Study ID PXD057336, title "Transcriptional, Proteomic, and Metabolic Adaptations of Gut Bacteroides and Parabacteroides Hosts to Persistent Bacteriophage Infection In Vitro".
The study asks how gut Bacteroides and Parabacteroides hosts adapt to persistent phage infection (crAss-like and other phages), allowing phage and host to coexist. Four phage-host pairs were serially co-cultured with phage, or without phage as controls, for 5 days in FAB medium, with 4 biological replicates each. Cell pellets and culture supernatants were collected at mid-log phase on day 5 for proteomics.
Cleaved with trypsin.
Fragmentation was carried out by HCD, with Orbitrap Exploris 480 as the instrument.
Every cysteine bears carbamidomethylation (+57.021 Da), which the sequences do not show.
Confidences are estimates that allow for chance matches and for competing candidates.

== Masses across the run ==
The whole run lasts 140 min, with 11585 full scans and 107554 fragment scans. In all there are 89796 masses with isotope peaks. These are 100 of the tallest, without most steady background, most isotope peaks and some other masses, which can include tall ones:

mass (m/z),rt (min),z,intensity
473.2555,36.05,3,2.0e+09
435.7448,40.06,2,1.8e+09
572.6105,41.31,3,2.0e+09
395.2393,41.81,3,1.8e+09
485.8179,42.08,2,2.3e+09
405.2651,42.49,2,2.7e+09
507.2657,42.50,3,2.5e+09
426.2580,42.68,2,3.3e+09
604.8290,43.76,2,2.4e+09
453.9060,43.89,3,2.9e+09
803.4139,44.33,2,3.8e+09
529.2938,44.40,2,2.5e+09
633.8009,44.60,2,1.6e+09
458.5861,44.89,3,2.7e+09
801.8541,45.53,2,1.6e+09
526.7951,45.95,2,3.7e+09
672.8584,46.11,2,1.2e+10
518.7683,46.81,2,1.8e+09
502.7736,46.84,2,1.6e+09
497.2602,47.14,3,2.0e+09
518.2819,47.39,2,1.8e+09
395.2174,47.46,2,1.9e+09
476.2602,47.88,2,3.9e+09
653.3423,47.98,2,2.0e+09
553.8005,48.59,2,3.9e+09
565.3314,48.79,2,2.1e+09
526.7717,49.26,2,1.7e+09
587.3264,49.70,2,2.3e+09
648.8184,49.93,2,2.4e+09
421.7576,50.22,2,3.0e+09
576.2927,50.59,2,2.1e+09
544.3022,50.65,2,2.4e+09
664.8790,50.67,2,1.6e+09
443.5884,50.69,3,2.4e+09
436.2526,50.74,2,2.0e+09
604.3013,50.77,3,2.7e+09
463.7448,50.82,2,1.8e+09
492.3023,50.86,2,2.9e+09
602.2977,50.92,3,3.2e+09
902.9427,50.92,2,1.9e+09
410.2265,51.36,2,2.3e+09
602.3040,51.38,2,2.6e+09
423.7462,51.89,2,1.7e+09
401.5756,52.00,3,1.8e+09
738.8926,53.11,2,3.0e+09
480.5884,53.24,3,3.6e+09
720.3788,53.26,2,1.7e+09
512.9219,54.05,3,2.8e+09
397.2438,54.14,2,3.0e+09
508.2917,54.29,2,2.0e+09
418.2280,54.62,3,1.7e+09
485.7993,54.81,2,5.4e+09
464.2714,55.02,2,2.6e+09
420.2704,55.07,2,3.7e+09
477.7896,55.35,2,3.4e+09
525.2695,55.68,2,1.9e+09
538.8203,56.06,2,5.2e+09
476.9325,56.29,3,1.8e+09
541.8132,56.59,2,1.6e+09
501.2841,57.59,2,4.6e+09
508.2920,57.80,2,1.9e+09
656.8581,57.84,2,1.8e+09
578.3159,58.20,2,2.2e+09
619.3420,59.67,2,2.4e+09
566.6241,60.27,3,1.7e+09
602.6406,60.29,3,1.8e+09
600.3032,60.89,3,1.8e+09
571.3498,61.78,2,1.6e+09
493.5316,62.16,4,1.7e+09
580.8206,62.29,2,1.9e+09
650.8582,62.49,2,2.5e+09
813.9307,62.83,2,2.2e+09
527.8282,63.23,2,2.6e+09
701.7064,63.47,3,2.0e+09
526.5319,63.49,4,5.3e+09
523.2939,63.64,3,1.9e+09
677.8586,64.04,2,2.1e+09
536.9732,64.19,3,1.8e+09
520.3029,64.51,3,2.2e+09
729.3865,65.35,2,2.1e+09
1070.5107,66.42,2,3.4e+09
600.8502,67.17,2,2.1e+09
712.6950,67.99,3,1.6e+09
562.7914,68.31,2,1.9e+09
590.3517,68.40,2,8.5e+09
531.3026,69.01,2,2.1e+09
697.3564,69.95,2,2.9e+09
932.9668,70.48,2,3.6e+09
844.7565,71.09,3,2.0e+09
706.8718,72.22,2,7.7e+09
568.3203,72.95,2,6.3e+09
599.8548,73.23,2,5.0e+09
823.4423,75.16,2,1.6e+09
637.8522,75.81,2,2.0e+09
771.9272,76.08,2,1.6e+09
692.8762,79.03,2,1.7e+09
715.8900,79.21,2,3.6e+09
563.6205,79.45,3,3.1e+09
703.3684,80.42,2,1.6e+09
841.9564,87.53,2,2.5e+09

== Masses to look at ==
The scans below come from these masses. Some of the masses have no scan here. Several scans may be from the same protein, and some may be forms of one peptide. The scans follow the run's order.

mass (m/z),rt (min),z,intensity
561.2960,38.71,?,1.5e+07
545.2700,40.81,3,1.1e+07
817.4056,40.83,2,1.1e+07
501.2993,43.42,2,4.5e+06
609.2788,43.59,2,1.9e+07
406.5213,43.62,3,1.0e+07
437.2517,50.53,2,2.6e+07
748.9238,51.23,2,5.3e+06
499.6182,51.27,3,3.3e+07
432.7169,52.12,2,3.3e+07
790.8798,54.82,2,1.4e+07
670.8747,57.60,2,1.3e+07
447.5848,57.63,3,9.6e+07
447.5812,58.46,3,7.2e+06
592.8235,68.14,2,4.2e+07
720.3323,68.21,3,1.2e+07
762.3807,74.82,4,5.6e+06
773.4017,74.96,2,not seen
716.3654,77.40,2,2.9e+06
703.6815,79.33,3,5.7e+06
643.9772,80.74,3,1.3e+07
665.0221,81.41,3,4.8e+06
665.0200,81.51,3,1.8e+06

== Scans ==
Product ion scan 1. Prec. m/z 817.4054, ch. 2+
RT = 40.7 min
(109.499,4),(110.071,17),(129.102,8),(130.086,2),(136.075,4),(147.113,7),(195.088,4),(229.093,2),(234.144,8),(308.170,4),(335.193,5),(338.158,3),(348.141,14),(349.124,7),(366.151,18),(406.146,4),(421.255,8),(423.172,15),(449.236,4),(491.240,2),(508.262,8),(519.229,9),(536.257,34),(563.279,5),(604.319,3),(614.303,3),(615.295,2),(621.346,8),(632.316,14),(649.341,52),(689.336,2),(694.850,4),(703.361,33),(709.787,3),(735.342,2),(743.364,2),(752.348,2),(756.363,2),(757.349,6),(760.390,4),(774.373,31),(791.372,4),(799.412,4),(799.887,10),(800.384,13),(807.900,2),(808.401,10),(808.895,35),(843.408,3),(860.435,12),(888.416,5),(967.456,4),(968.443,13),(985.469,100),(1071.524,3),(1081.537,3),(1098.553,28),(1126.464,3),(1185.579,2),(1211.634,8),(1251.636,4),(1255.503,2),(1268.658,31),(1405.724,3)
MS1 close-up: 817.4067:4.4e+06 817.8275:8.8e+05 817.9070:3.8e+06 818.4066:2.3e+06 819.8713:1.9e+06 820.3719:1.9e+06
Fragment matches:
| m/z | ion |
|---|---|
| 147.11 | y_1 +K |
| 234.14 | y_2 +S |
| 335.19 | y_3 +T |
| 449.24 | y_4 +N |
| 563.28 | y_5 +N |
| 774.37 | y_7 +PN |
| 888.42 | y_8 +N |
| 985.47 | y_9 +P |
| 1098.55 | y_10 +L |
| 1211.63 | y_11 +L |
| 1268.66 | y_12 +G |
| 1405.72 | y_13 +H |
| 703.36 | y_13 2+ |
| 760.39 | y_14 2+ +N |
| 229.09 | b_2 +NN |
| 366.15 | b_3 +H |
| 423.17 | b_4 +G |
| 536.26 | b_5 +L |
| 649.34 | b_6 +L |
| 860.44 | b_8 +PN |
| 1071.52 | b_10 +PN |
| 1185.58 | b_11 +N |
| 129.10 | y_1-H2O |
| 130.09 | y_1-NH3 |
| 756.36 | y_7-H2O |
| 757.35 | y_7-NH3 |
| 967.46 | y_9-H2O |
| 968.44 | y_9-NH3 |
| 1251.64 | y_12-NH3 |
| 694.85 | y_13-NH3 2+ |
| 348.14 | b_3-H2O |
| 349.12 | b_3-NH3 |
| 406.15 | b_4-NH3 |
| 519.23 | b_5-NH3 |
| 632.32 | b_6-NH3 |
| 843.41 | b_8-NH3 |
| 735.34 | b_14-H2O 2+ |
| 338.16 | a_3 |
| 508.26 | a_5 |
| 621.35 | a_6 |
| 808.40 | precursor-H2O 2+ |
| 808.90 | precursor-NH3 2+ |
| 195.09 | int(HG) |
| 308.17 | int(HGL) |
| 421.26 | int(HGLL) |
| 110.07 | imm(H) |
ID: NNHGLLPNPNNNTSK
How sure: 99%
Protein: Peptidylprolyl isomerase (DWZ95_22480, A0A415MVJ5, Bacteroides intestinalis)

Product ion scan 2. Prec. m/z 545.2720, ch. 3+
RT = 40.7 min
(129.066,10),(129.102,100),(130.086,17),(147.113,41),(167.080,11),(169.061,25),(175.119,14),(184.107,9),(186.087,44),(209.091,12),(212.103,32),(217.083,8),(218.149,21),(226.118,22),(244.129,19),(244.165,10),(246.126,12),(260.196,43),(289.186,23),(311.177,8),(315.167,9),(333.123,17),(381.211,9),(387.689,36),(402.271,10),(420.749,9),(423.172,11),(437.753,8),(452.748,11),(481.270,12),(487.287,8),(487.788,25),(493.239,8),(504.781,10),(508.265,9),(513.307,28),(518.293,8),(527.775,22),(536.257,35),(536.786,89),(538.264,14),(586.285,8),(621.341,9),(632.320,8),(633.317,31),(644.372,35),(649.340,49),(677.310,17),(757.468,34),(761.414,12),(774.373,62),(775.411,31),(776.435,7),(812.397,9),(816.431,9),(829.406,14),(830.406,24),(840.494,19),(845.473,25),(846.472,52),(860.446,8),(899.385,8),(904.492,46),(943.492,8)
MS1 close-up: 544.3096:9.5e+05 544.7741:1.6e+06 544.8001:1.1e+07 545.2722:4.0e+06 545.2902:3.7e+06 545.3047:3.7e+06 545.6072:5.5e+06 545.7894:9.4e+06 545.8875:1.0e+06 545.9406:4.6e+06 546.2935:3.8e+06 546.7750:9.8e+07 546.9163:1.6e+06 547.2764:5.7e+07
Same neutral mass as scan 1, at another charge and at about the same time. Recurring here: that scan's b_4, b_5, b_6, y_1 and y_7.
Fragment matches:
| m/z | ion |
|---|---|
| 147.11 | y_1 +K |
| 774.37 | y_7 |
| 387.69 | y_7 2+ |
| 493.24 | y_9 2+ +PN |
| 423.17 | b_4 |
| 536.26 | b_5 +L |
| 649.34 | b_6 +L |
| 129.10 | y_1-H2O |
| 130.09 | y_1-NH3 |
| 632.32 | b_6-NH3 |
| 508.27 | a_5 |
| 621.34 | a_6 |
ID: NNHGLLPNPNNNTSK
How sure: 90%
Protein: Peptidylprolyl isomerase (DWZ95_22480, A0A415MVJ5, Bacteroides intestinalis)
Likely interfering peptide: GQM[Oxidation]LNQIAAK/2 at m/z 545.29, with b_2 186.09, y_2 218.15, y_3 289.19, b_3 333.12, y_4 402.27, y_6 644.37, y_8 904.49

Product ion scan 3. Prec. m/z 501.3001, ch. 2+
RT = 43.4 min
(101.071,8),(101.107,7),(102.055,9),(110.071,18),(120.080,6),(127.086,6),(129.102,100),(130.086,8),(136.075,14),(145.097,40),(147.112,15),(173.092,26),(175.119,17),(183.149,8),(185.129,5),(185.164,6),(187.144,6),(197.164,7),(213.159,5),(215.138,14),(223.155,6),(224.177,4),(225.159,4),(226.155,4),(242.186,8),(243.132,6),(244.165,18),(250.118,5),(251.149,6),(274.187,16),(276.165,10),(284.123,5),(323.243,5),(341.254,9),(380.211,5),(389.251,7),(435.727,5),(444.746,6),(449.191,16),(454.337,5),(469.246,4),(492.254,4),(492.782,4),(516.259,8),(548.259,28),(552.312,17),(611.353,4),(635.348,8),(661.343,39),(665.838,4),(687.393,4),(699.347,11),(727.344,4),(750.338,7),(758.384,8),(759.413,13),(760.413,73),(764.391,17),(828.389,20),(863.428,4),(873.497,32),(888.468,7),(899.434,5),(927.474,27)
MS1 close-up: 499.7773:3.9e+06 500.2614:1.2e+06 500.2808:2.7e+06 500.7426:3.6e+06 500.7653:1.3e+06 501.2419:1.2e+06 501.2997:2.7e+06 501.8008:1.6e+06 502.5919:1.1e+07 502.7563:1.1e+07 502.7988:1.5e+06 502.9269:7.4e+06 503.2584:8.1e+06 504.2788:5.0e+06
Fragment matches:
| m/z | ion |
|---|---|
| 175.12 | y_1 +R |
| 449.19 | y_4 +GCG |
| 548.26 | y_5 +V |
| 661.34 | y_6 +I |
| 760.41 | y_7 +V |
| 873.50 | y_8 +L |
| 242.19 | b_2 +KL |
| 341.25 | b_3 +V |
| 454.34 | b_4 +I |
| 224.18 | b_2-H2O |
| 225.16 | b_2-NH3 |
| 323.24 | b_3-H2O |
| 101.11 | a_1 |
| 492.78 | precursor-NH3 2+ |
ID: KLVIVGCGR
How sure: 99%
Protein: L-aspartate dehydrogenase (nadX, A0A6N2SI77, Bacteroides intestinalis)
Likely interfering peptide: TAEM[Oxidation]YLTR/2 at m/z 500.74, with b_2 173.09, y_2 276.17, y_3 389.25, y_4 552.31, y_5 699.35, y_6 828.39

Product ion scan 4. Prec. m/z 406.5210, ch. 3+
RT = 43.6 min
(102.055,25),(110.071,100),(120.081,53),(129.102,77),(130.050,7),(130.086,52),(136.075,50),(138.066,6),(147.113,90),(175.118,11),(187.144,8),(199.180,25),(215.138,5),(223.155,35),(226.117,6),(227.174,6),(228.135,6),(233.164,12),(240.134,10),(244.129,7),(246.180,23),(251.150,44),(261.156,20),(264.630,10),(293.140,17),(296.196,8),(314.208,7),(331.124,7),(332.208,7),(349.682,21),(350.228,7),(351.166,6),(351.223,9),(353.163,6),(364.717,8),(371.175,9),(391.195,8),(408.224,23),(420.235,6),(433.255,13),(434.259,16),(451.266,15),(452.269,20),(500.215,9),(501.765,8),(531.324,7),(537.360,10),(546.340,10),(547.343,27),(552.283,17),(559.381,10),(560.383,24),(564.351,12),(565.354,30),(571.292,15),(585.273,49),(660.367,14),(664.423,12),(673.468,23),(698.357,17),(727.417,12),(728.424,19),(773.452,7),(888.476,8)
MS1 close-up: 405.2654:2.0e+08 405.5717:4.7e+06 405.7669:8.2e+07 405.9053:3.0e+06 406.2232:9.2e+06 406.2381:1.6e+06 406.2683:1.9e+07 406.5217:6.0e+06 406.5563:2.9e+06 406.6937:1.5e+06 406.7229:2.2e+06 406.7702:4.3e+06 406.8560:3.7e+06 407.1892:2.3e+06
Fragment matches:
| m/z | ion |
|---|---|
| 147.11 | y_1 +K |
| 261.16 | y_2 +N |
| 408.22 | y_3 +F |
| 571.29 | y_4 +Y |
| 129.10 | y_1-H2O |
| 130.09 | y_1-NH3 |
| 244.13 | y_2-NH3 |
| 391.20 | y_3-NH3 |
| 240.13 | b_2-H2O |
| 371.18 | b_3-H2O |
| 500.22 | b_4-H2O |
| 102.06 | a_1 |
| 120.08 | imm(F) |
| 136.08 | imm(Y) |
ID: EKMEEYFNK
How sure: 99%
Protein: Peptidylprolyl isomerase (DWZ95_22480, A0A415MVJ5, Bacteroides intestinalis)
Likely interfering peptide: ITNDIELKDR/3 at m/z 406.22, with y_1 175.12, b_2 215.14, y_4 531.32, y_5 660.37, y_6 773.45, y_7 888.48

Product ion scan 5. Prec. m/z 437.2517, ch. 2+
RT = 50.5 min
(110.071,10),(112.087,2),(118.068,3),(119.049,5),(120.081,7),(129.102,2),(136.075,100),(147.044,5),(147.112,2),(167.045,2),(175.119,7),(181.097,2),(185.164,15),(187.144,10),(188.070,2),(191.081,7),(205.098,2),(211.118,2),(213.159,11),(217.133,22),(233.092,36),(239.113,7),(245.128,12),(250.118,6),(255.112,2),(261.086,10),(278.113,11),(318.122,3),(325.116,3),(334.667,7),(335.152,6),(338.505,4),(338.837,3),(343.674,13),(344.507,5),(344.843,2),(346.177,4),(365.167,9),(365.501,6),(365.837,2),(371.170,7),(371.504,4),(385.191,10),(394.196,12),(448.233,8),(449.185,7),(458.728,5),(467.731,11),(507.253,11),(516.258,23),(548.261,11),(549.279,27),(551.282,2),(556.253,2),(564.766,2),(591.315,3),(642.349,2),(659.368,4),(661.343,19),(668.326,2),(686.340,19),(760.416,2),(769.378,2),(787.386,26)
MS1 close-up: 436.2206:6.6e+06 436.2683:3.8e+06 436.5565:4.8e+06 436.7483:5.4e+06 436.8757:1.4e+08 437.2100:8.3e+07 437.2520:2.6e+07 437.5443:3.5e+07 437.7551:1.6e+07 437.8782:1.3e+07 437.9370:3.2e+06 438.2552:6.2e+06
Against scan 3, the neutral mass is about 128.10 Da lighter. Shared peaks include scan 3's y_1, y_5, y_6 and y_7. Shifted by that mass: that scan's b_3 to 213.16 (b_2 here).
Fragment matches:
| m/z | ion |
|---|---|
| 175.12 | y_1 +R |
| 548.26 | y_5 |
| 661.34 | y_6 +I |
| 760.42 | y_7 +V |
| 213.16 | b_2 +LV |
| 185.16 | a_2 |
| 112.09 | imm(R-NH3) |
ID: LVIVGCGR
How sure: 90%
Protein: L-aspartate dehydrogenase (nadX, A0A6N2SI77, Bacteroides intestinalis)
Likely interfering peptide: YNPFTHTICR/3 at m/z 436.88, with b_2 278.11, y_2 335.15, y_3 448.23, y_4 549.28, y_5 686.34, y_6 787.39

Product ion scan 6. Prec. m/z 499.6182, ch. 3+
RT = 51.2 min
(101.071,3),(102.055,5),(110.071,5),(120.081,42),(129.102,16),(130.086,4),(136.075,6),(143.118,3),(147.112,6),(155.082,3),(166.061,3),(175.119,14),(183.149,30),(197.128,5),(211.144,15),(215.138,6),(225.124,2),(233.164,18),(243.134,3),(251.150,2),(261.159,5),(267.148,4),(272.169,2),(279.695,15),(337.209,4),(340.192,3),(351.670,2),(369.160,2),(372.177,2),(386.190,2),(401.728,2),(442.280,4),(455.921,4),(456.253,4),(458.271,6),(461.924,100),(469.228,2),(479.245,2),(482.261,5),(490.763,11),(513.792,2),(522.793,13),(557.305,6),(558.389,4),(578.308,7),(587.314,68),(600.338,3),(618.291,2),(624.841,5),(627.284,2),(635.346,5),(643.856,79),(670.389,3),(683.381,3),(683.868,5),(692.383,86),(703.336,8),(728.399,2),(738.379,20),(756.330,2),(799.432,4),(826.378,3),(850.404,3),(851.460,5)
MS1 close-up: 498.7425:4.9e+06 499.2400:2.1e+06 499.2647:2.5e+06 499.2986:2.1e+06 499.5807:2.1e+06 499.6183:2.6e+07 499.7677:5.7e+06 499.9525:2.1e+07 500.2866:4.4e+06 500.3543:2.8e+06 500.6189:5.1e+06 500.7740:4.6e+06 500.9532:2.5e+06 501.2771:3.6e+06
Fragment matches:
| m/z | ion |
|---|---|
| 175.12 | y_1 +R |
| 279.70 | y_4 2+ +VKR |
| 337.21 | y_5 2+ +D |
| 401.73 | y_6 2+ +E |
| 458.27 | y_7 2+ +I |
| 522.79 | y_8 2+ +E |
| 587.31 | y_9 2+ +E |
| 643.86 | y_10 2+ +L |
| 692.38 | y_11 2+ +P |
| 461.92 | y_11 3+ |
| 211.14 | b_2 +IP |
| 513.79 | y_8-H2O 2+ |
| 578.31 | y_9-H2O 2+ |
| 635.35 | y_10-NH3 2+ |
| 683.38 | y_11-H2O 2+ |
| 683.87 | y_11-NH3 2+ |
| 183.15 | a_2 |
| 215.14 | int(LE-CO) |
| 225.12 | int(LE-H2O) |
| 243.13 | int(LE) |
| 372.18 | int(LEE) |
| 469.23 | int(PLEE) |
| 102.06 | imm(E) |
ID: IPLEEIEDVKRR
How sure: 99%
Protein: Peptidylprolyl isomerase (DWZ95_22480, A0A415MVJ5, Bacteroides intestinalis)

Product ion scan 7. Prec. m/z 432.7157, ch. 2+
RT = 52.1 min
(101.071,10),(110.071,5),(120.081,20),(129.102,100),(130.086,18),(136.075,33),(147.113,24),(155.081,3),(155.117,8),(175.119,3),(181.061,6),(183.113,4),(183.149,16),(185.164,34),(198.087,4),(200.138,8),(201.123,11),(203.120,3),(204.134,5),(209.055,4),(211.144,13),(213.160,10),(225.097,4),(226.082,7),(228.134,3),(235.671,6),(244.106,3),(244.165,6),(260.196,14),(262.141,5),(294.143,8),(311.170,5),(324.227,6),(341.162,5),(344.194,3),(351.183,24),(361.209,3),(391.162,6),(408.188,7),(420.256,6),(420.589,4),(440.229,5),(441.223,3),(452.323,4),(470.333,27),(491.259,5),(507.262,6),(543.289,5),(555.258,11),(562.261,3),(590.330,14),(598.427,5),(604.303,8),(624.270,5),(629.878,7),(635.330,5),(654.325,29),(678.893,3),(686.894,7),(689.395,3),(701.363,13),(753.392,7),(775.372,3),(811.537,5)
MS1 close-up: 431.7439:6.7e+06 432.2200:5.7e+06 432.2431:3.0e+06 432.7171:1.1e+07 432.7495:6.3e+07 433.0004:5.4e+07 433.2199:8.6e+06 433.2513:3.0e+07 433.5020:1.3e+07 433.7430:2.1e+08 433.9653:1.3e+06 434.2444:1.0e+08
Fragment matches:
| m/z | ion |
|---|---|
| 262.14 | y_2 +KD |
| 361.21 | y_3 +V |
| 701.36 | y_6 +PGW |
| 351.18 | y_6 2+ |
| 294.14 | y_5-NH3 2+ |
| 136.08 | imm(Y) |
ID: YPGWVKD
How sure: 90%
Protein: Peptidylprolyl isomerase (DWZ95_22480, A0A415MVJ5, Bacteroides intestinalis)

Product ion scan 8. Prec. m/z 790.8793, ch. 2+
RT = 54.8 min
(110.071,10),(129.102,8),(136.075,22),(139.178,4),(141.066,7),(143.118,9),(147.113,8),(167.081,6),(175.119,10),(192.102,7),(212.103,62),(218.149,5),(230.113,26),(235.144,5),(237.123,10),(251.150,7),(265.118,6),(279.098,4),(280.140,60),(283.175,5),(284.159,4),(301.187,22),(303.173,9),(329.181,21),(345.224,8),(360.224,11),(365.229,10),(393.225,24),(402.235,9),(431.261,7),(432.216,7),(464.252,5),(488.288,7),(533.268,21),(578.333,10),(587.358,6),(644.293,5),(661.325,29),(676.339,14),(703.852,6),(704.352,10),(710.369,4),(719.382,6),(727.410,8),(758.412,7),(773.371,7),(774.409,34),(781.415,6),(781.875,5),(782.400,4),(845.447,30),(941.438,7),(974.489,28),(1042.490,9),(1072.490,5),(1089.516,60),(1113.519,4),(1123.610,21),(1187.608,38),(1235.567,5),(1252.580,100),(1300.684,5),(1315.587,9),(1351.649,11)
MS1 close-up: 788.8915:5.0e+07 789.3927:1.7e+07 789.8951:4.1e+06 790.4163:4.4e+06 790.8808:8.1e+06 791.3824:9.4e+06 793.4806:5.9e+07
Fragment matches:
| m/z | ion |
|---|---|
| 175.12 | y_1 +R |
| 432.22 | y_3 +EQ |
| 533.27 | y_4 +T |
| 661.33 | y_5 +Q |
| 774.41 | y_6 +L |
| 845.45 | y_7 +A |
| 974.49 | y_8 +E |
| 1089.52 | y_9 +D |
| 1252.58 | y_10 +Y |
| 1351.65 | y_11 +V |
| 230.11 | b_3 +GTA |
| 329.18 | b_4 +V |
| 644.29 | y_5-NH3 |
| 1072.49 | y_9-NH3 |
| 141.07 | b_2-H2O |
| 212.10 | b_3-H2O |
| 301.19 | a_4 |
| 781.88 | precursor-H2O 2+ |
| 279.10 | int(YD) |
| 136.08 | imm(Y) |
ID: GTAVYDEALQTEQR
How sure: 99%
Protein: L-aspartate dehydrogenase (nadX, A0A6N2SI77, Bacteroides intestinalis)
Likely interfering peptide: YTSDATCASTFEVK/2 at m/z 790.35, with y_1 147.11, b_2 265.12, y_6 710.37, y_8 941.44, y_9 1042.49, y_10 1113.52, y_12 1315.59

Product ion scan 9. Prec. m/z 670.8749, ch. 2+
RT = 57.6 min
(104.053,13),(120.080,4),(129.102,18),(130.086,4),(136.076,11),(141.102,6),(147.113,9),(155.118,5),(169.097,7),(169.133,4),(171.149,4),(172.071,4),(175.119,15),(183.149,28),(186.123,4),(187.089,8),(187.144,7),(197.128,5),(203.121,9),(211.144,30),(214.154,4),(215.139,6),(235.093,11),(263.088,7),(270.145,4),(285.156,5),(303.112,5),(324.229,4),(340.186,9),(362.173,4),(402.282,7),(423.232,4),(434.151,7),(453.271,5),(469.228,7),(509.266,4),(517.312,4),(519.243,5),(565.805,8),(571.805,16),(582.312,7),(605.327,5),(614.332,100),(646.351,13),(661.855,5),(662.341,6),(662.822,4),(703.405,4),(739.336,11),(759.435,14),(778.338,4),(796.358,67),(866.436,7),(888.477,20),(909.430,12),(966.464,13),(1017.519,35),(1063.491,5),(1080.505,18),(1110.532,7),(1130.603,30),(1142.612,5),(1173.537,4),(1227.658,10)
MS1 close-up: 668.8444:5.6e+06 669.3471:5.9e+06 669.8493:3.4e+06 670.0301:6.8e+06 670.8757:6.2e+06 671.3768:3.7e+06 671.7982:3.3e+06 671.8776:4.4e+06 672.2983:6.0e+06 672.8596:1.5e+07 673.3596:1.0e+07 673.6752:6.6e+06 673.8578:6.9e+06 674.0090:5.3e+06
Compared with scan 6, the neutral mass is about 156.10 Da lighter. Shared peaks include that scan's b_2 and y_1. Shifted by that mass, divided by the ion's charge: scan 6's y_9 2+ to 509.27 (y_8 2+ here), y_10 2+ to 565.81 (y_9 2+ here), y_11 2+ to 614.33 (y_10 2+ here).
Fragment matches:
| m/z | ion |
|---|---|
| 175.12 | y_1 +R |
| 402.28 | y_3 +VK |
| 517.31 | y_4 +D |
| 646.35 | y_5 +E |
| 759.44 | y_6 +I |
| 888.48 | y_7 +E |
| 1017.52 | y_8 +E |
| 509.27 | y_8 2+ |
| 1130.60 | y_9 +L |
| 565.81 | y_9 2+ |
| 1227.66 | y_10 +P |
| 614.33 | y_10 2+ |
| 211.14 | b_2 +IP |
| 324.23 | b_3 +L |
| 453.27 | b_4 +E |
| 582.31 | b_5 +E |
| 605.33 | y_10-H2O 2+ |
| 183.15 | a_2 |
| 340.19 | int(PLE) |
| 469.23 | int(PLEE) |
ID: IPLEEIEDVKR
How sure: 99%
Protein: Peptidylprolyl isomerase (DWZ95_22480, A0A415MVJ5, Bacteroides intestinalis)
Likely interfering peptide: MMNGIGGSGDFTR/2 at m/z 671.80, with b_2 263.09, y_3 423.23, b_4 434.15, y_7 739.34, y_8 796.36, y_10 966.46, y_11 1080.51

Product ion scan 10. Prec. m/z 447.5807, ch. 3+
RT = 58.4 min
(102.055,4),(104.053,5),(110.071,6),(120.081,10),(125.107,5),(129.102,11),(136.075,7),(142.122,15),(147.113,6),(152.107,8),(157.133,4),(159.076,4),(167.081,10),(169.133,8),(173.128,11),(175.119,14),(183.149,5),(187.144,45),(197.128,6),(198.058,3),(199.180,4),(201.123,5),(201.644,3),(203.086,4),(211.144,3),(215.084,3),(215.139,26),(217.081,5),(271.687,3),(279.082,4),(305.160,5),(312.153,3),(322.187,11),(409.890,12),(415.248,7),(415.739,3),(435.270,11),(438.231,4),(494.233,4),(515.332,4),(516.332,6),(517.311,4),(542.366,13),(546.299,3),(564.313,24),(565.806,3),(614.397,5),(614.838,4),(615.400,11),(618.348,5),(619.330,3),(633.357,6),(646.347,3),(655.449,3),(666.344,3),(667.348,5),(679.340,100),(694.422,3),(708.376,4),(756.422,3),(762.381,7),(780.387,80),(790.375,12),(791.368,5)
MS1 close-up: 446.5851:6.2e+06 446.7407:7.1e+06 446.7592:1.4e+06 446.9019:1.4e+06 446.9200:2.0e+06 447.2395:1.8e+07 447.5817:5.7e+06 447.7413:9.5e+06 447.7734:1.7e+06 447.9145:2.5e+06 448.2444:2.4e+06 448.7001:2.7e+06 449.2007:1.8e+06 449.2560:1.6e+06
The same neutral mass as scan 9, in a different charge state. Shared peaks include scan 9's b_2, y_1, y_4, y_5 and y_9 2+.
Fragment matches:
| m/z | ion |
|---|---|
| 175.12 | y_1 +R |
| 201.64 | y_3 2+ +VK |
| 517.31 | y_4 +D |
| 646.35 | y_5 +E |
| 565.81 | y_9 2+ |
| 409.89 | y_10 3+ +P |
| 211.14 | b_2 +IP |
| 183.15 | a_2 |
| 102.06 | imm(E) |
ID: IPLEEIEDVKR
How sure: 90%
Protein: Peptidylprolyl isomerase (DWZ95_22480, A0A415MVJ5, Bacteroides intestinalis)
Likely interfering peptide: LTDEIFR/2 at m/z 447.24, with b_2 215.14, y_2 322.19, y_3 435.27, y_4 564.31, y_5 679.34, y_6 780.39

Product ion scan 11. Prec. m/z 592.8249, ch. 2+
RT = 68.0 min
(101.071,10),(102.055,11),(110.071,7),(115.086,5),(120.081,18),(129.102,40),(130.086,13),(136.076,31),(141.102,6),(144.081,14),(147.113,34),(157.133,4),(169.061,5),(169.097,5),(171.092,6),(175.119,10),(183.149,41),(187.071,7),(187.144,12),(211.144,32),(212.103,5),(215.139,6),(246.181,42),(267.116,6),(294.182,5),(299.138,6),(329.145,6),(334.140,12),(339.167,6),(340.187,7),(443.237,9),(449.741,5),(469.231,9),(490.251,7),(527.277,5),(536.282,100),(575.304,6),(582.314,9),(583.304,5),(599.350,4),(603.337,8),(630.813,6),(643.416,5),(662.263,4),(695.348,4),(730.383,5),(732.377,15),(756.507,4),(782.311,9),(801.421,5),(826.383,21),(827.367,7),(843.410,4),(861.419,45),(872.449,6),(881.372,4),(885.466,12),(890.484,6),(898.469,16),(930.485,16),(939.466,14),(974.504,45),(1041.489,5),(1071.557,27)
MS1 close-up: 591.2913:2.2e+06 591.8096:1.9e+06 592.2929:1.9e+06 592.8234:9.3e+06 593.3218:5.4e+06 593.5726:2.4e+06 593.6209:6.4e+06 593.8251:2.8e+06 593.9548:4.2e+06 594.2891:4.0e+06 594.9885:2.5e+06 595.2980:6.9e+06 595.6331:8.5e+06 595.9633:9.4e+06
Compared with scan 9, this peptide measures about 156.10 Da lighter. The peaks in common include scan 9's b_2 and b_5. Moved by the same mass: scan 9's y_3 to 246.18 (y_2 here), y_5 to 490.25 (y_4 here), y_6 to 603.34 (y_5 here), y_7 to 732.38 (y_6 here), y_8 to 861.42 (y_7 here).
Fragment matches:
| m/z | ion |
|---|---|
| 147.11 | y_1 +K |
| 246.18 | y_2 +V |
| 490.25 | y_4 +ED |
| 603.34 | y_5 +I |
| 732.38 | y_6 +E |
| 861.42 | y_7 +E |
| 974.50 | y_8 +L |
| 1071.56 | y_9 +P |
| 536.28 | y_9 2+ |
| 211.14 | b_2 +IP |
| 582.31 | b_5 +LEE |
| 939.47 | b_8 +IED |
| 129.10 | y_1-H2O |
| 130.09 | y_1-NH3 |
| 843.41 | y_7-H2O |
| 527.28 | y_9-H2O 2+ |
| 183.15 | a_2 |
| 340.19 | int(PLE) |
| 469.23 | int(PLEE) |
| 102.06 | imm(E) |
ID: IPLEEIEDVK
How sure: 99%
Protein: Peptidylprolyl isomerase (DWZ95_22480, A0A415MVJ5, Bacteroides intestinalis)
Likely interfering peptide: HLGPDM[Oxidation]DVPAGDIGVGGR/3 at m/z 593.62, with y_1 175.12, y_8 730.38, b_7 782.31, y_9 801.42, y_10 898.47

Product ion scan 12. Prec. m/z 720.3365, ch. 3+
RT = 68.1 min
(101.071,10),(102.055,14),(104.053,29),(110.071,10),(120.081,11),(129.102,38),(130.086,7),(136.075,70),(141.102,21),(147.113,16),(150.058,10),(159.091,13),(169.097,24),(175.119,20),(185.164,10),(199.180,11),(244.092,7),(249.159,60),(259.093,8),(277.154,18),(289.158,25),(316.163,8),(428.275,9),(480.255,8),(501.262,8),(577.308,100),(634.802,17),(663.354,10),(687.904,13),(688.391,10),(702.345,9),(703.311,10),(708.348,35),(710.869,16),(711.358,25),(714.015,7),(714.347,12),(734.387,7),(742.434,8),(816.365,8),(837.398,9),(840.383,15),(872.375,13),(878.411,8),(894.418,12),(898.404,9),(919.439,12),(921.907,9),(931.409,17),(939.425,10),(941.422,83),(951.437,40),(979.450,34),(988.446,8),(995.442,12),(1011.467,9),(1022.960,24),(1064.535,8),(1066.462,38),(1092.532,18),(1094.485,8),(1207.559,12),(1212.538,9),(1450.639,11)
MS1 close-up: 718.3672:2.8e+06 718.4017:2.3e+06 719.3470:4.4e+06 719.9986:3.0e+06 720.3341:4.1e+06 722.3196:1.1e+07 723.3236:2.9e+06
Fragment matches:
| m/z | ion |
|---|---|
| 175.12 | y_1 +R |
| 480.26 | y_4 +FTG |
| 577.31 | y_5 +P |
| 289.16 | y_5 2+ |
| 708.35 | y_6 +M |
| 837.40 | y_7 +E |
| 894.42 | y_8 +G |
| 951.44 | y_9 +G |
| 1066.46 | y_10 +N[Deamidated] |
| 840.38 | y_16 2+ |
| 941.42 | y_18 2+ +SD |
| 1022.96 | y_19 2+ +Y |
| 277.15 | b_2 +LY |
| 979.45 | b_9 |
| 1092.53 | b_10 +I |
| 1207.56 | b_11 +N[Deamidated] |
| 1450.64 | b_14 +GGE |
| 316.16 | y_3-NH3 |
| 249.16 | a_2 |
| 1064.54 | a_10 |
| 244.09 | int(GGE) |
| 102.06 | imm(E) |
| 104.05 | imm(M) |
| 120.08 | imm(F) |
| 136.08 | imm(Y) |
ID: LYSDDRGTAIN[Deamidated]GGEMPFTGR selected as M+1
How sure: 90%
Protein: Peptidylprolyl isomerase (DWZ95_22480, A0A415MVJ5, Bacteroides intestinalis)

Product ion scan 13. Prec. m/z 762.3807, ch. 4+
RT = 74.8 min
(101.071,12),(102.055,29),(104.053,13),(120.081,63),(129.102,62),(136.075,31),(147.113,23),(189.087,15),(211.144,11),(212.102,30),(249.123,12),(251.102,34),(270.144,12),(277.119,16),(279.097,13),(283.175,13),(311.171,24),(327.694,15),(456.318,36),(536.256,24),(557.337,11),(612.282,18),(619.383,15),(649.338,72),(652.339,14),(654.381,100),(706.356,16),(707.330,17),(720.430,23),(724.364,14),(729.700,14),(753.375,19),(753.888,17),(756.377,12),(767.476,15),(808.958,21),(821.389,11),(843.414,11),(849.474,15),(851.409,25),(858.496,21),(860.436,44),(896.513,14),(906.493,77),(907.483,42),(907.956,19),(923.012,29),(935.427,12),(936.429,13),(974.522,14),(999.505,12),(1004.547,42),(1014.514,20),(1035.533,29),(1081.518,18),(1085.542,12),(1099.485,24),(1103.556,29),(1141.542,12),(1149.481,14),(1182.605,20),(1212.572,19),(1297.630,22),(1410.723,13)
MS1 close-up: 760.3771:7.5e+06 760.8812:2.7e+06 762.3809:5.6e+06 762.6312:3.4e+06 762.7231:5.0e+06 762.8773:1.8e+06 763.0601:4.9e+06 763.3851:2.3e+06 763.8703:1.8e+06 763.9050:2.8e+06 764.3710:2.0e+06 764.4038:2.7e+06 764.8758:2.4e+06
Compared with scan 1, the neutral mass is about 1412.70 Da heavier. Shared peaks include scan 1's b_5, b_6, b_8 and y_1.
Fragment matches:
| m/z | ion |
|---|---|
| 147.11 | y_1 +K |
| 557.34 | y_5 |
| 654.38 | y_6 +P |
| 327.69 | y_6 2+ |
| 767.48 | y_7 +L |
| 896.51 | y_8 +E |
| 729.70 | y_19 3+ |
| 536.26 | b_5 |
| 649.34 | b_6 +L |
| 860.44 | b_8 +PN |
| 129.10 | y_1-H2O |
| 1085.54 | y_19-NH3 2+ |
| 843.41 | b_8-NH3 |
| 101.07 | imm(Q) |
| 102.06 | imm(E) |
| 104.05 | imm(M) |
| 120.08 | imm(F) |
ID: NNHGLLPNPNNNTSKFEMQELPPEIAK
How sure: 90%
Protein: Peptidylprolyl isomerase (DWZ95_22480, A0A415MVJ5, Bacteroides intestinalis)
Likely interfering peptide: STVNTKETIEFEGETYPLVK/3 at m/z 762.39, with b_2 189.09, y_4 456.32, y_5 619.38, y_6 720.43, y_7 849.47, y_8 906.49, y_9 1035.53, b_10 1103.56, y_10 1182.61

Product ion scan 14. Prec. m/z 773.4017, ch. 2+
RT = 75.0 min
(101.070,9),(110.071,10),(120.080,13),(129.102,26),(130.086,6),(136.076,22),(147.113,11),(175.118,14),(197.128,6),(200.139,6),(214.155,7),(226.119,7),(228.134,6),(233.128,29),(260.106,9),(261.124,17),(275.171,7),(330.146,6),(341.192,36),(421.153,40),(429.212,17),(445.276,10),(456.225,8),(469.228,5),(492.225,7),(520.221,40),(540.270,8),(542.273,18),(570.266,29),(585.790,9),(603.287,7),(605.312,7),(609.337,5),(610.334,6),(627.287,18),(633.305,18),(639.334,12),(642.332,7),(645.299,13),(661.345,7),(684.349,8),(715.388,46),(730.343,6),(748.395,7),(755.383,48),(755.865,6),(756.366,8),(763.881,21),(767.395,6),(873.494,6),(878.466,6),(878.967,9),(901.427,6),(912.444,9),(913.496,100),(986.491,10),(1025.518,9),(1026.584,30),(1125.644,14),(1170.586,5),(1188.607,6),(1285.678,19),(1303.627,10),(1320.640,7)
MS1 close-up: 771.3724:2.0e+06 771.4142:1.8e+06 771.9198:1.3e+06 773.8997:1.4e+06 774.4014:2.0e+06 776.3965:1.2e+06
Fragment matches:
| m/z | ion |
|---|---|
| 147.11 | y_1 +K |
| 275.17 | y_2 +Q |
| 445.28 | y_4 +AV |
| 913.50 | y_8 |
| 1026.58 | y_9 +I |
| 1125.64 | y_10 +V |
| 1285.68 | y_11 +C |
| 261.12 | b_2 +PY |
| 421.15 | b_3 +C |
| 520.22 | b_4 +V |
| 633.31 | b_5 +I |
| 129.10 | y_1-H2O |
| 130.09 | y_1-NH3 |
| 233.13 | a_2 |
| 492.23 | a_4 |
| 605.31 | a_5 |
| 469.23 | int(IPEE) |
| 639.33 | int(PEEIAV) |
| 101.07 | imm(Q) |
| 136.08 | imm(Y) |
ID: PYCVIPEEIAVQK
How sure: 99%
Protein: Peptidylprolyl isomerase (DWZ95_22480, A0A415MVJ5, Bacteroides intestinalis)

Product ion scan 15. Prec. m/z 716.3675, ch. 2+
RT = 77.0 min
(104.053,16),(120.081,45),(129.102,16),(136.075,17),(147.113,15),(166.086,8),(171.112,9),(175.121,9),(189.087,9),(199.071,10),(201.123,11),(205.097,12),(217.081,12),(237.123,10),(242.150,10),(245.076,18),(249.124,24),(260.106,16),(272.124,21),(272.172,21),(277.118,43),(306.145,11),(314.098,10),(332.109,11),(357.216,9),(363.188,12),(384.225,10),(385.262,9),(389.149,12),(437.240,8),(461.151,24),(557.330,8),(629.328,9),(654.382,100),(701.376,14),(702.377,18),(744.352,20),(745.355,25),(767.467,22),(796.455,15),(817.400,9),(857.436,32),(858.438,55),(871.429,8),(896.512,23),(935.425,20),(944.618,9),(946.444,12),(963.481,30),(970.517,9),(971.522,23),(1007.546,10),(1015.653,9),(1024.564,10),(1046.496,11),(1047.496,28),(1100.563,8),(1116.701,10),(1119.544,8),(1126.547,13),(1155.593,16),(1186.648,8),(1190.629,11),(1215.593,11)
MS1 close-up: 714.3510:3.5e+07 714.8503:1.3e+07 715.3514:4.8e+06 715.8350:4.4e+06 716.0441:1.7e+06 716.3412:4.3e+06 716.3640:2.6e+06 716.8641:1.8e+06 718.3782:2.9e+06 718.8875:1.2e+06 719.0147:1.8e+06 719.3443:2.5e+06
Against scan 13, this peptide measures about 1614.77 Da lighter. The peaks in common include that scan's y_1, y_5, y_6, y_7 and y_8.
Fragment matches:
| m/z | ion |
|---|---|
| 147.11 | y_1 +K |
| 557.33 | y_5 |
| 654.38 | y_6 +P |
| 767.47 | y_7 +L |
| 896.51 | y_8 +E |
| 1024.56 | y_9 +Q |
| 277.12 | b_2 +FE |
| 129.10 | y_1-H2O |
| 201.12 | y_2-NH3 |
| 1007.55 | y_9-NH3 |
| 249.12 | a_2 |
| 389.15 | int(EMQ) |
| 437.24 | int(ELPP) |
| 104.05 | imm(M) |
| 120.08 | imm(F) |
ID: FEMQELPPEIAK
How sure: 90%
Protein: Peptidylprolyl isomerase (DWZ95_22480, A0A415MVJ5, Bacteroides intestinalis)
Likely interfering peptide: DTDEILDEDIPR/2 at m/z 715.83, with y_1 175.12, b_2 217.08, y_2 272.17, b_3 332.11, b_4 461.15, y_5 629.33, y_6 744.35, y_7 857.44, y_8 970.52

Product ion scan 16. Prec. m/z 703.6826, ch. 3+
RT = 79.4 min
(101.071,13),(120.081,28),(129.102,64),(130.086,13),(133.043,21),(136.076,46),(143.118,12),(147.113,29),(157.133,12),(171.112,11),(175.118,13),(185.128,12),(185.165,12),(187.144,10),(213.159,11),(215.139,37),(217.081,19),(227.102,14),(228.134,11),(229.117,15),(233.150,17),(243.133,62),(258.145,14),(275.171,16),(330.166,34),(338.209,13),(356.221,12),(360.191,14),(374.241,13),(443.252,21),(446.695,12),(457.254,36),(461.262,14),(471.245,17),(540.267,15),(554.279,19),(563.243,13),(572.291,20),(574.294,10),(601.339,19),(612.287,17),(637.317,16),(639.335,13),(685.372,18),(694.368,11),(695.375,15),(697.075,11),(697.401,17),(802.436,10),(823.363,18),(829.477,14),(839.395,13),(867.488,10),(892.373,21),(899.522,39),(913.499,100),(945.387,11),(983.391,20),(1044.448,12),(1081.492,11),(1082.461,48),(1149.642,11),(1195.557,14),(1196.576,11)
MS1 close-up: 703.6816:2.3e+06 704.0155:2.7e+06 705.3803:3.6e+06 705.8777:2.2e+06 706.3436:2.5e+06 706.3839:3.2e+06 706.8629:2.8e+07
Fragment matches:
| m/z | ion |
|---|---|
| 147.11 | y_1 +K |
| 275.17 | y_2 +Q |
| 374.24 | y_3 +V |
| 913.50 | y_8 |
| 457.25 | y_8 2+ |
| 563.24 | b_5 |
| 823.36 | b_7 +PY |
| 983.39 | b_8 +C |
| 1082.46 | b_9 +V |
| 129.10 | y_1-H2O |
| 130.09 | y_1-NH3 |
| 258.15 | y_2-NH3 |
| 540.27 | int(PEEIA) |
| 639.34 | int(PEEIAV) |
| 101.07 | imm(Q) |
| 120.08 | imm(F) |
| 133.04 | imm(C(cam)) |
| 136.08 | imm(Y) |
ID: KFDGDPYCVIPEEIAVQK selected as M+1
How sure: 90%
Protein: Peptidylprolyl isomerase (DWZ95_22480, A0A415MVJ5, Bacteroides intestinalis)

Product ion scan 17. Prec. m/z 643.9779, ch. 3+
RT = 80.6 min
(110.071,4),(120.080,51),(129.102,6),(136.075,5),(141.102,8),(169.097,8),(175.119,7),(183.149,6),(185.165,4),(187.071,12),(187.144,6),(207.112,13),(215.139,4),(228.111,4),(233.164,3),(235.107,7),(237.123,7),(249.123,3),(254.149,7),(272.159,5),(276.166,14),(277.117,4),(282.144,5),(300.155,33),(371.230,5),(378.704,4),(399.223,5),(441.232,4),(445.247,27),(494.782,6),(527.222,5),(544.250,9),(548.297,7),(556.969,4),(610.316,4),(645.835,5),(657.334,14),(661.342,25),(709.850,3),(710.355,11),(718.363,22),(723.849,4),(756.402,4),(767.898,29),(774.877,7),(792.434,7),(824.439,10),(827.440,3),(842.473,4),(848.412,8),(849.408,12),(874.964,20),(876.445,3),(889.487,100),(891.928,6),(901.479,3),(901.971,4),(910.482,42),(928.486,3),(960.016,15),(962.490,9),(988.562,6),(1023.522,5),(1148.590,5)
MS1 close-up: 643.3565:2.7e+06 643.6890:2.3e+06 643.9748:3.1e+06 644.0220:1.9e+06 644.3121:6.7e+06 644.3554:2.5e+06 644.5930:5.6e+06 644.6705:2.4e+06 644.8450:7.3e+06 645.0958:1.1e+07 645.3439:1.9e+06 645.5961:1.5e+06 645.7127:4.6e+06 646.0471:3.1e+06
Fragment matches:
| m/z | ion |
|---|---|
| 175.12 | y_1 +R |
| 276.17 | y_2 +T |
| 849.41 | y_7 |
| 962.49 | y_8 +L |
| 1148.59 | y_10 +SV |
| 610.32 | y_11 2+ +A |
| 645.84 | y_12 2+ +A |
| 710.36 | y_13 2+ +E |
| 774.88 | y_14 2+ +E |
| 848.41 | y_15 2+ +F |
| 891.93 | y_16 2+ +S |
| 235.11 | b_2 +FS |
| 207.11 | a_2 |
| 371.23 | int(ASVL) |
| 120.08 | imm(F) |
ID: FSFEEAASVLSQDKDTR
How sure: 99%
Protein: Peptidylprolyl isomerase (DWZ95_22480, A0A415MVJ5, Bacteroides intestinalis)

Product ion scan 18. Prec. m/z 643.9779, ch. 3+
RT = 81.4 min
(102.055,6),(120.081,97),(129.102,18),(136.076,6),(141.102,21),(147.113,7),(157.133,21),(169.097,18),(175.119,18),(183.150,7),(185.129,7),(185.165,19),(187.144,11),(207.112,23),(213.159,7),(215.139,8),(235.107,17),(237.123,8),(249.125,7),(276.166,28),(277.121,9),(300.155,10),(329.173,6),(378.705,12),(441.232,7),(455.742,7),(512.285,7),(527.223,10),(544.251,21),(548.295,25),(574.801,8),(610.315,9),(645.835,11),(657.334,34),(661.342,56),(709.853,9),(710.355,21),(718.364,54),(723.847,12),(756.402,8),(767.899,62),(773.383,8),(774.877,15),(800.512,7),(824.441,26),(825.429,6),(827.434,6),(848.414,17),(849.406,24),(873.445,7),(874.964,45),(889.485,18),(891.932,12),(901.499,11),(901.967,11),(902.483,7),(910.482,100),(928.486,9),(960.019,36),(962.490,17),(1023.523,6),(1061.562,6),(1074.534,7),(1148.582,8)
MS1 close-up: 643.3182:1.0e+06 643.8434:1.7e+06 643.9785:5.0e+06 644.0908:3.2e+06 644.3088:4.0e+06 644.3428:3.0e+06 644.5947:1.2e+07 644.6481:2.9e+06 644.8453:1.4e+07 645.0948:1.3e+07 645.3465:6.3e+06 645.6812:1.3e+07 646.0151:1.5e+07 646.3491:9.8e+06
The same precursor as scan 17. Shared peaks include scan 17's y_8, y_10, y_11 2+, y_12 2+, y_13 2+, y_14 2+, y_15 2+ and y_16 2+.
Fragment matches:
| m/z | ion |
|---|---|
| 175.12 | y_1 +R |
| 276.17 | y_2 +T |
| 849.41 | y_7 |
| 962.49 | y_8 +L |
| 1061.56 | y_9 +V |
| 1148.58 | y_10 +S |
| 574.80 | y_10 2+ |
| 610.32 | y_11 2+ +A |
| 645.84 | y_12 2+ +A |
| 710.36 | y_13 2+ +E |
| 774.88 | y_14 2+ +E |
| 848.41 | y_15 2+ +F |
| 891.93 | y_16 2+ +S |
| 235.11 | b_2 +FS |
| 207.11 | a_2 |
| 102.06 | imm(E) |
| 120.08 | imm(F) |
ID: FSFEEAASVLSQDKDTR
How sure: 99%
Protein: Peptidylprolyl isomerase (DWZ95_22480, A0A415MVJ5, Bacteroides intestinalis)

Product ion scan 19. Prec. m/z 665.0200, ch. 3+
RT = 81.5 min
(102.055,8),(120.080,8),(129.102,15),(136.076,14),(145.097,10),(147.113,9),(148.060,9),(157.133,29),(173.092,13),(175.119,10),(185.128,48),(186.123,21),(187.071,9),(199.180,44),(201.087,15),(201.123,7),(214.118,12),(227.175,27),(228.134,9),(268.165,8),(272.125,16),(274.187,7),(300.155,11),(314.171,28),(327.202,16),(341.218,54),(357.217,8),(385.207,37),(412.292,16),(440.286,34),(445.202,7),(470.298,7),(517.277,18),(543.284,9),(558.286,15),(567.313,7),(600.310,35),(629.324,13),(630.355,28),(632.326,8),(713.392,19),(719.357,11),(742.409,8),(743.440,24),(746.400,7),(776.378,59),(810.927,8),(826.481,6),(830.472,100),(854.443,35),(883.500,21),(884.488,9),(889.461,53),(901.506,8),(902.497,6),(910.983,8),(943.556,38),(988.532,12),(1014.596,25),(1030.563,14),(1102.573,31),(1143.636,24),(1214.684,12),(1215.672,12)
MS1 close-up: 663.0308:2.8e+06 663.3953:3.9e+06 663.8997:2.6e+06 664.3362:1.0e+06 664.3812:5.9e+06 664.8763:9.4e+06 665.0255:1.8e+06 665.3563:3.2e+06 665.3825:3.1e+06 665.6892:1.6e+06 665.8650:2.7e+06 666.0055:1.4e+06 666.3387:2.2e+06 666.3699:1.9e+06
Fragment matches:
| m/z | ion |
|---|---|
| 147.11 | y_1 +K |
| 746.40 | y_12 2+ |
| 810.93 | y_13 2+ +E |
| 854.44 | y_14 2+ +S |
| 910.98 | y_15 2+ +I |
| 173.09 | b_2 +AT |
| 129.10 | y_1-H2O |
| 470.30 | y_4-H2O |
| 268.17 | b_3-H2O |
| 145.10 | a_2 |
| 102.06 | imm(E) |
| 136.08 | imm(Y) |
ID: ATISEDYQNLKEIVLEK
How sure: 90%
Protein: Peptidylprolyl isomerase (DWZ95_22480, A0A415MVJ5, Bacteroides intestinalis)
Likely interfering peptide: IAEAISLINEVR/2 at m/z 664.38, with y_1 175.12, b_2 185.13, y_2 274.19, b_3 314.17, b_4 385.21, y_5 630.36, y_6 743.44, y_7 830.47, y_8 943.56, y_9 1014.60, y_10 1143.64

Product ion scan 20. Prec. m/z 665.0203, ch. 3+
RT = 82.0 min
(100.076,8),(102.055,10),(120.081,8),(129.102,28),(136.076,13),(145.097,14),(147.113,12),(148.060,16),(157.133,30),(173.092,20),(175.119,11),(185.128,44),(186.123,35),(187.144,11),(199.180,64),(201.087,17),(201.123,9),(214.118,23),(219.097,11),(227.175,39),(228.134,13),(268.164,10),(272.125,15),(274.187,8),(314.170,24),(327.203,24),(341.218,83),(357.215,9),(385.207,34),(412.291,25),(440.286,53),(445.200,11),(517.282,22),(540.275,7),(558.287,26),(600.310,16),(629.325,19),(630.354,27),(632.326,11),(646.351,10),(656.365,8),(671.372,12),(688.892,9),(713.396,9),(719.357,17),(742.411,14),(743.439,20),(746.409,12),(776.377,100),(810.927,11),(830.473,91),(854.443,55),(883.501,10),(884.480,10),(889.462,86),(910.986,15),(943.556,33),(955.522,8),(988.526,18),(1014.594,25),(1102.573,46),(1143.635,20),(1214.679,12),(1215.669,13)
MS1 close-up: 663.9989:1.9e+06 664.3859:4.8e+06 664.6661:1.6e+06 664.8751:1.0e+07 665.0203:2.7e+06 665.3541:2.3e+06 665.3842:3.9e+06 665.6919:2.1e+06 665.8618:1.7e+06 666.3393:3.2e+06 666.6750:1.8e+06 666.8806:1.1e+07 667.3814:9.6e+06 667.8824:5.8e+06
Same precursor as scan 19. Shared peaks include scan 19's b_2, y_1, y_12 2+, y_13 2+, y_14 2+ and y_15 2+.
Fragment matches:
| m/z | ion |
|---|---|
| 147.11 | y_1 +K |
| 688.89 | y_11 2+ |
| 746.41 | y_12 2+ +D |
| 810.93 | y_13 2+ +E |
| 854.44 | y_14 2+ +S |
| 910.99 | y_15 2+ +I |
| 173.09 | b_2 +AT |
| 129.10 | y_1-H2O |
| 268.16 | b_3-H2O |
| 145.10 | a_2 |
| 102.06 | imm(E) |
| 136.08 | imm(Y) |
ID: ATISEDYQNLKEIVLEK
How sure: 90%
Protein: Peptidylprolyl isomerase (DWZ95_22480, A0A415MVJ5, Bacteroides intestinalis)
Likely interfering peptide: IAEAISLINEVR/2 at m/z 664.38, with y_1 175.12, b_2 185.13, y_2 274.19, b_3 314.17, b_4 385.21, y_5 630.35, y_6 743.44, y_7 830.47, y_8 943.56, y_9 1014.59, y_10 1143.64, y_11 1214.68

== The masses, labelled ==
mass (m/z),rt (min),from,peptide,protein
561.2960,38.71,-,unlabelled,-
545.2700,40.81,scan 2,NNHGLLPNPNNNTSK,Peptidylprolyl isomerase (A0A415MVJ5)
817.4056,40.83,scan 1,NNHGLLPNPNNNTSK,Peptidylprolyl isomerase (A0A415MVJ5)
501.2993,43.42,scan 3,KLVIVGCGR,nadX
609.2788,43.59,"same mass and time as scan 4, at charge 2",EKMEEYFNK,Peptidylprolyl isomerase (A0A415MVJ5)
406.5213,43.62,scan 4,EKMEEYFNK,Peptidylprolyl isomerase (A0A415MVJ5)
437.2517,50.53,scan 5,LVIVGCGR,nadX
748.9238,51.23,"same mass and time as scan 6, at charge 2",IPLEEIEDVKRR,Peptidylprolyl isomerase (A0A415MVJ5)
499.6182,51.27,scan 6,IPLEEIEDVKRR,Peptidylprolyl isomerase (A0A415MVJ5)
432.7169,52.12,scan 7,YPGWVKD,Peptidylprolyl isomerase (A0A415MVJ5)
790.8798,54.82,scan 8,GTAVYDEALQTEQR,nadX
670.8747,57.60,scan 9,IPLEEIEDVKR,Peptidylprolyl isomerase (A0A415MVJ5)
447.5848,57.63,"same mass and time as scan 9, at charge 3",IPLEEIEDVKR,Peptidylprolyl isomerase (A0A415MVJ5)
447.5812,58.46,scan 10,IPLEEIEDVKR,Peptidylprolyl isomerase (A0A415MVJ5)
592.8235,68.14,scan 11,IPLEEIEDVK,Peptidylprolyl isomerase (A0A415MVJ5)
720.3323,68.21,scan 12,LYSDDRGTAIN[Deamidated]GGEMPFTGR selected as M+1,Peptidylprolyl isomerase (A0A415MVJ5)
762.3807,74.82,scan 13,NNHGLLPNPNNNTSKFEMQELPPEIAK,Peptidylprolyl isomerase (A0A415MVJ5)
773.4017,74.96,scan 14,PYCVIPEEIAVQK,Peptidylprolyl isomerase (A0A415MVJ5)
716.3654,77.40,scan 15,FEMQELPPEIAK,Peptidylprolyl isomerase (A0A415MVJ5)
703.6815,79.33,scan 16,KFDGDPYCVIPEEIAVQK selected as M+1,Peptidylprolyl isomerase (A0A415MVJ5)
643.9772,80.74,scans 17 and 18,FSFEEAASVLSQDKDTR,Peptidylprolyl isomerase (A0A415MVJ5)
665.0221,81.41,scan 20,ATISEDYQNLKEIVLEK,Peptidylprolyl isomerase (A0A415MVJ5)
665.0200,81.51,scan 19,ATISEDYQNLKEIVLEK,Peptidylprolyl isomerase (A0A415MVJ5)

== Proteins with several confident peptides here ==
- Scans 1, 2, 4, 6, 7, 9, 10, 11, 12, 13, 14, 15, 16, 17, 18, 19 and 20: 13 peptides of Peptidylprolyl isomerase (DWZ95_22480, A0A415MVJ5, Bacteroides intestinalis). These scans cover residues 60-77, 114-122, 189-200, 220-239, 317-360, 400-416 and 448-454 of its 454 residues.
- Scans 3, 5 and 8: 3 peptides of L-aspartate dehydrogenase (nadX, A0A6N2SI77, Bacteroides intestinalis). These scans cover residues 3-11 and 160-173 of its 263 residues.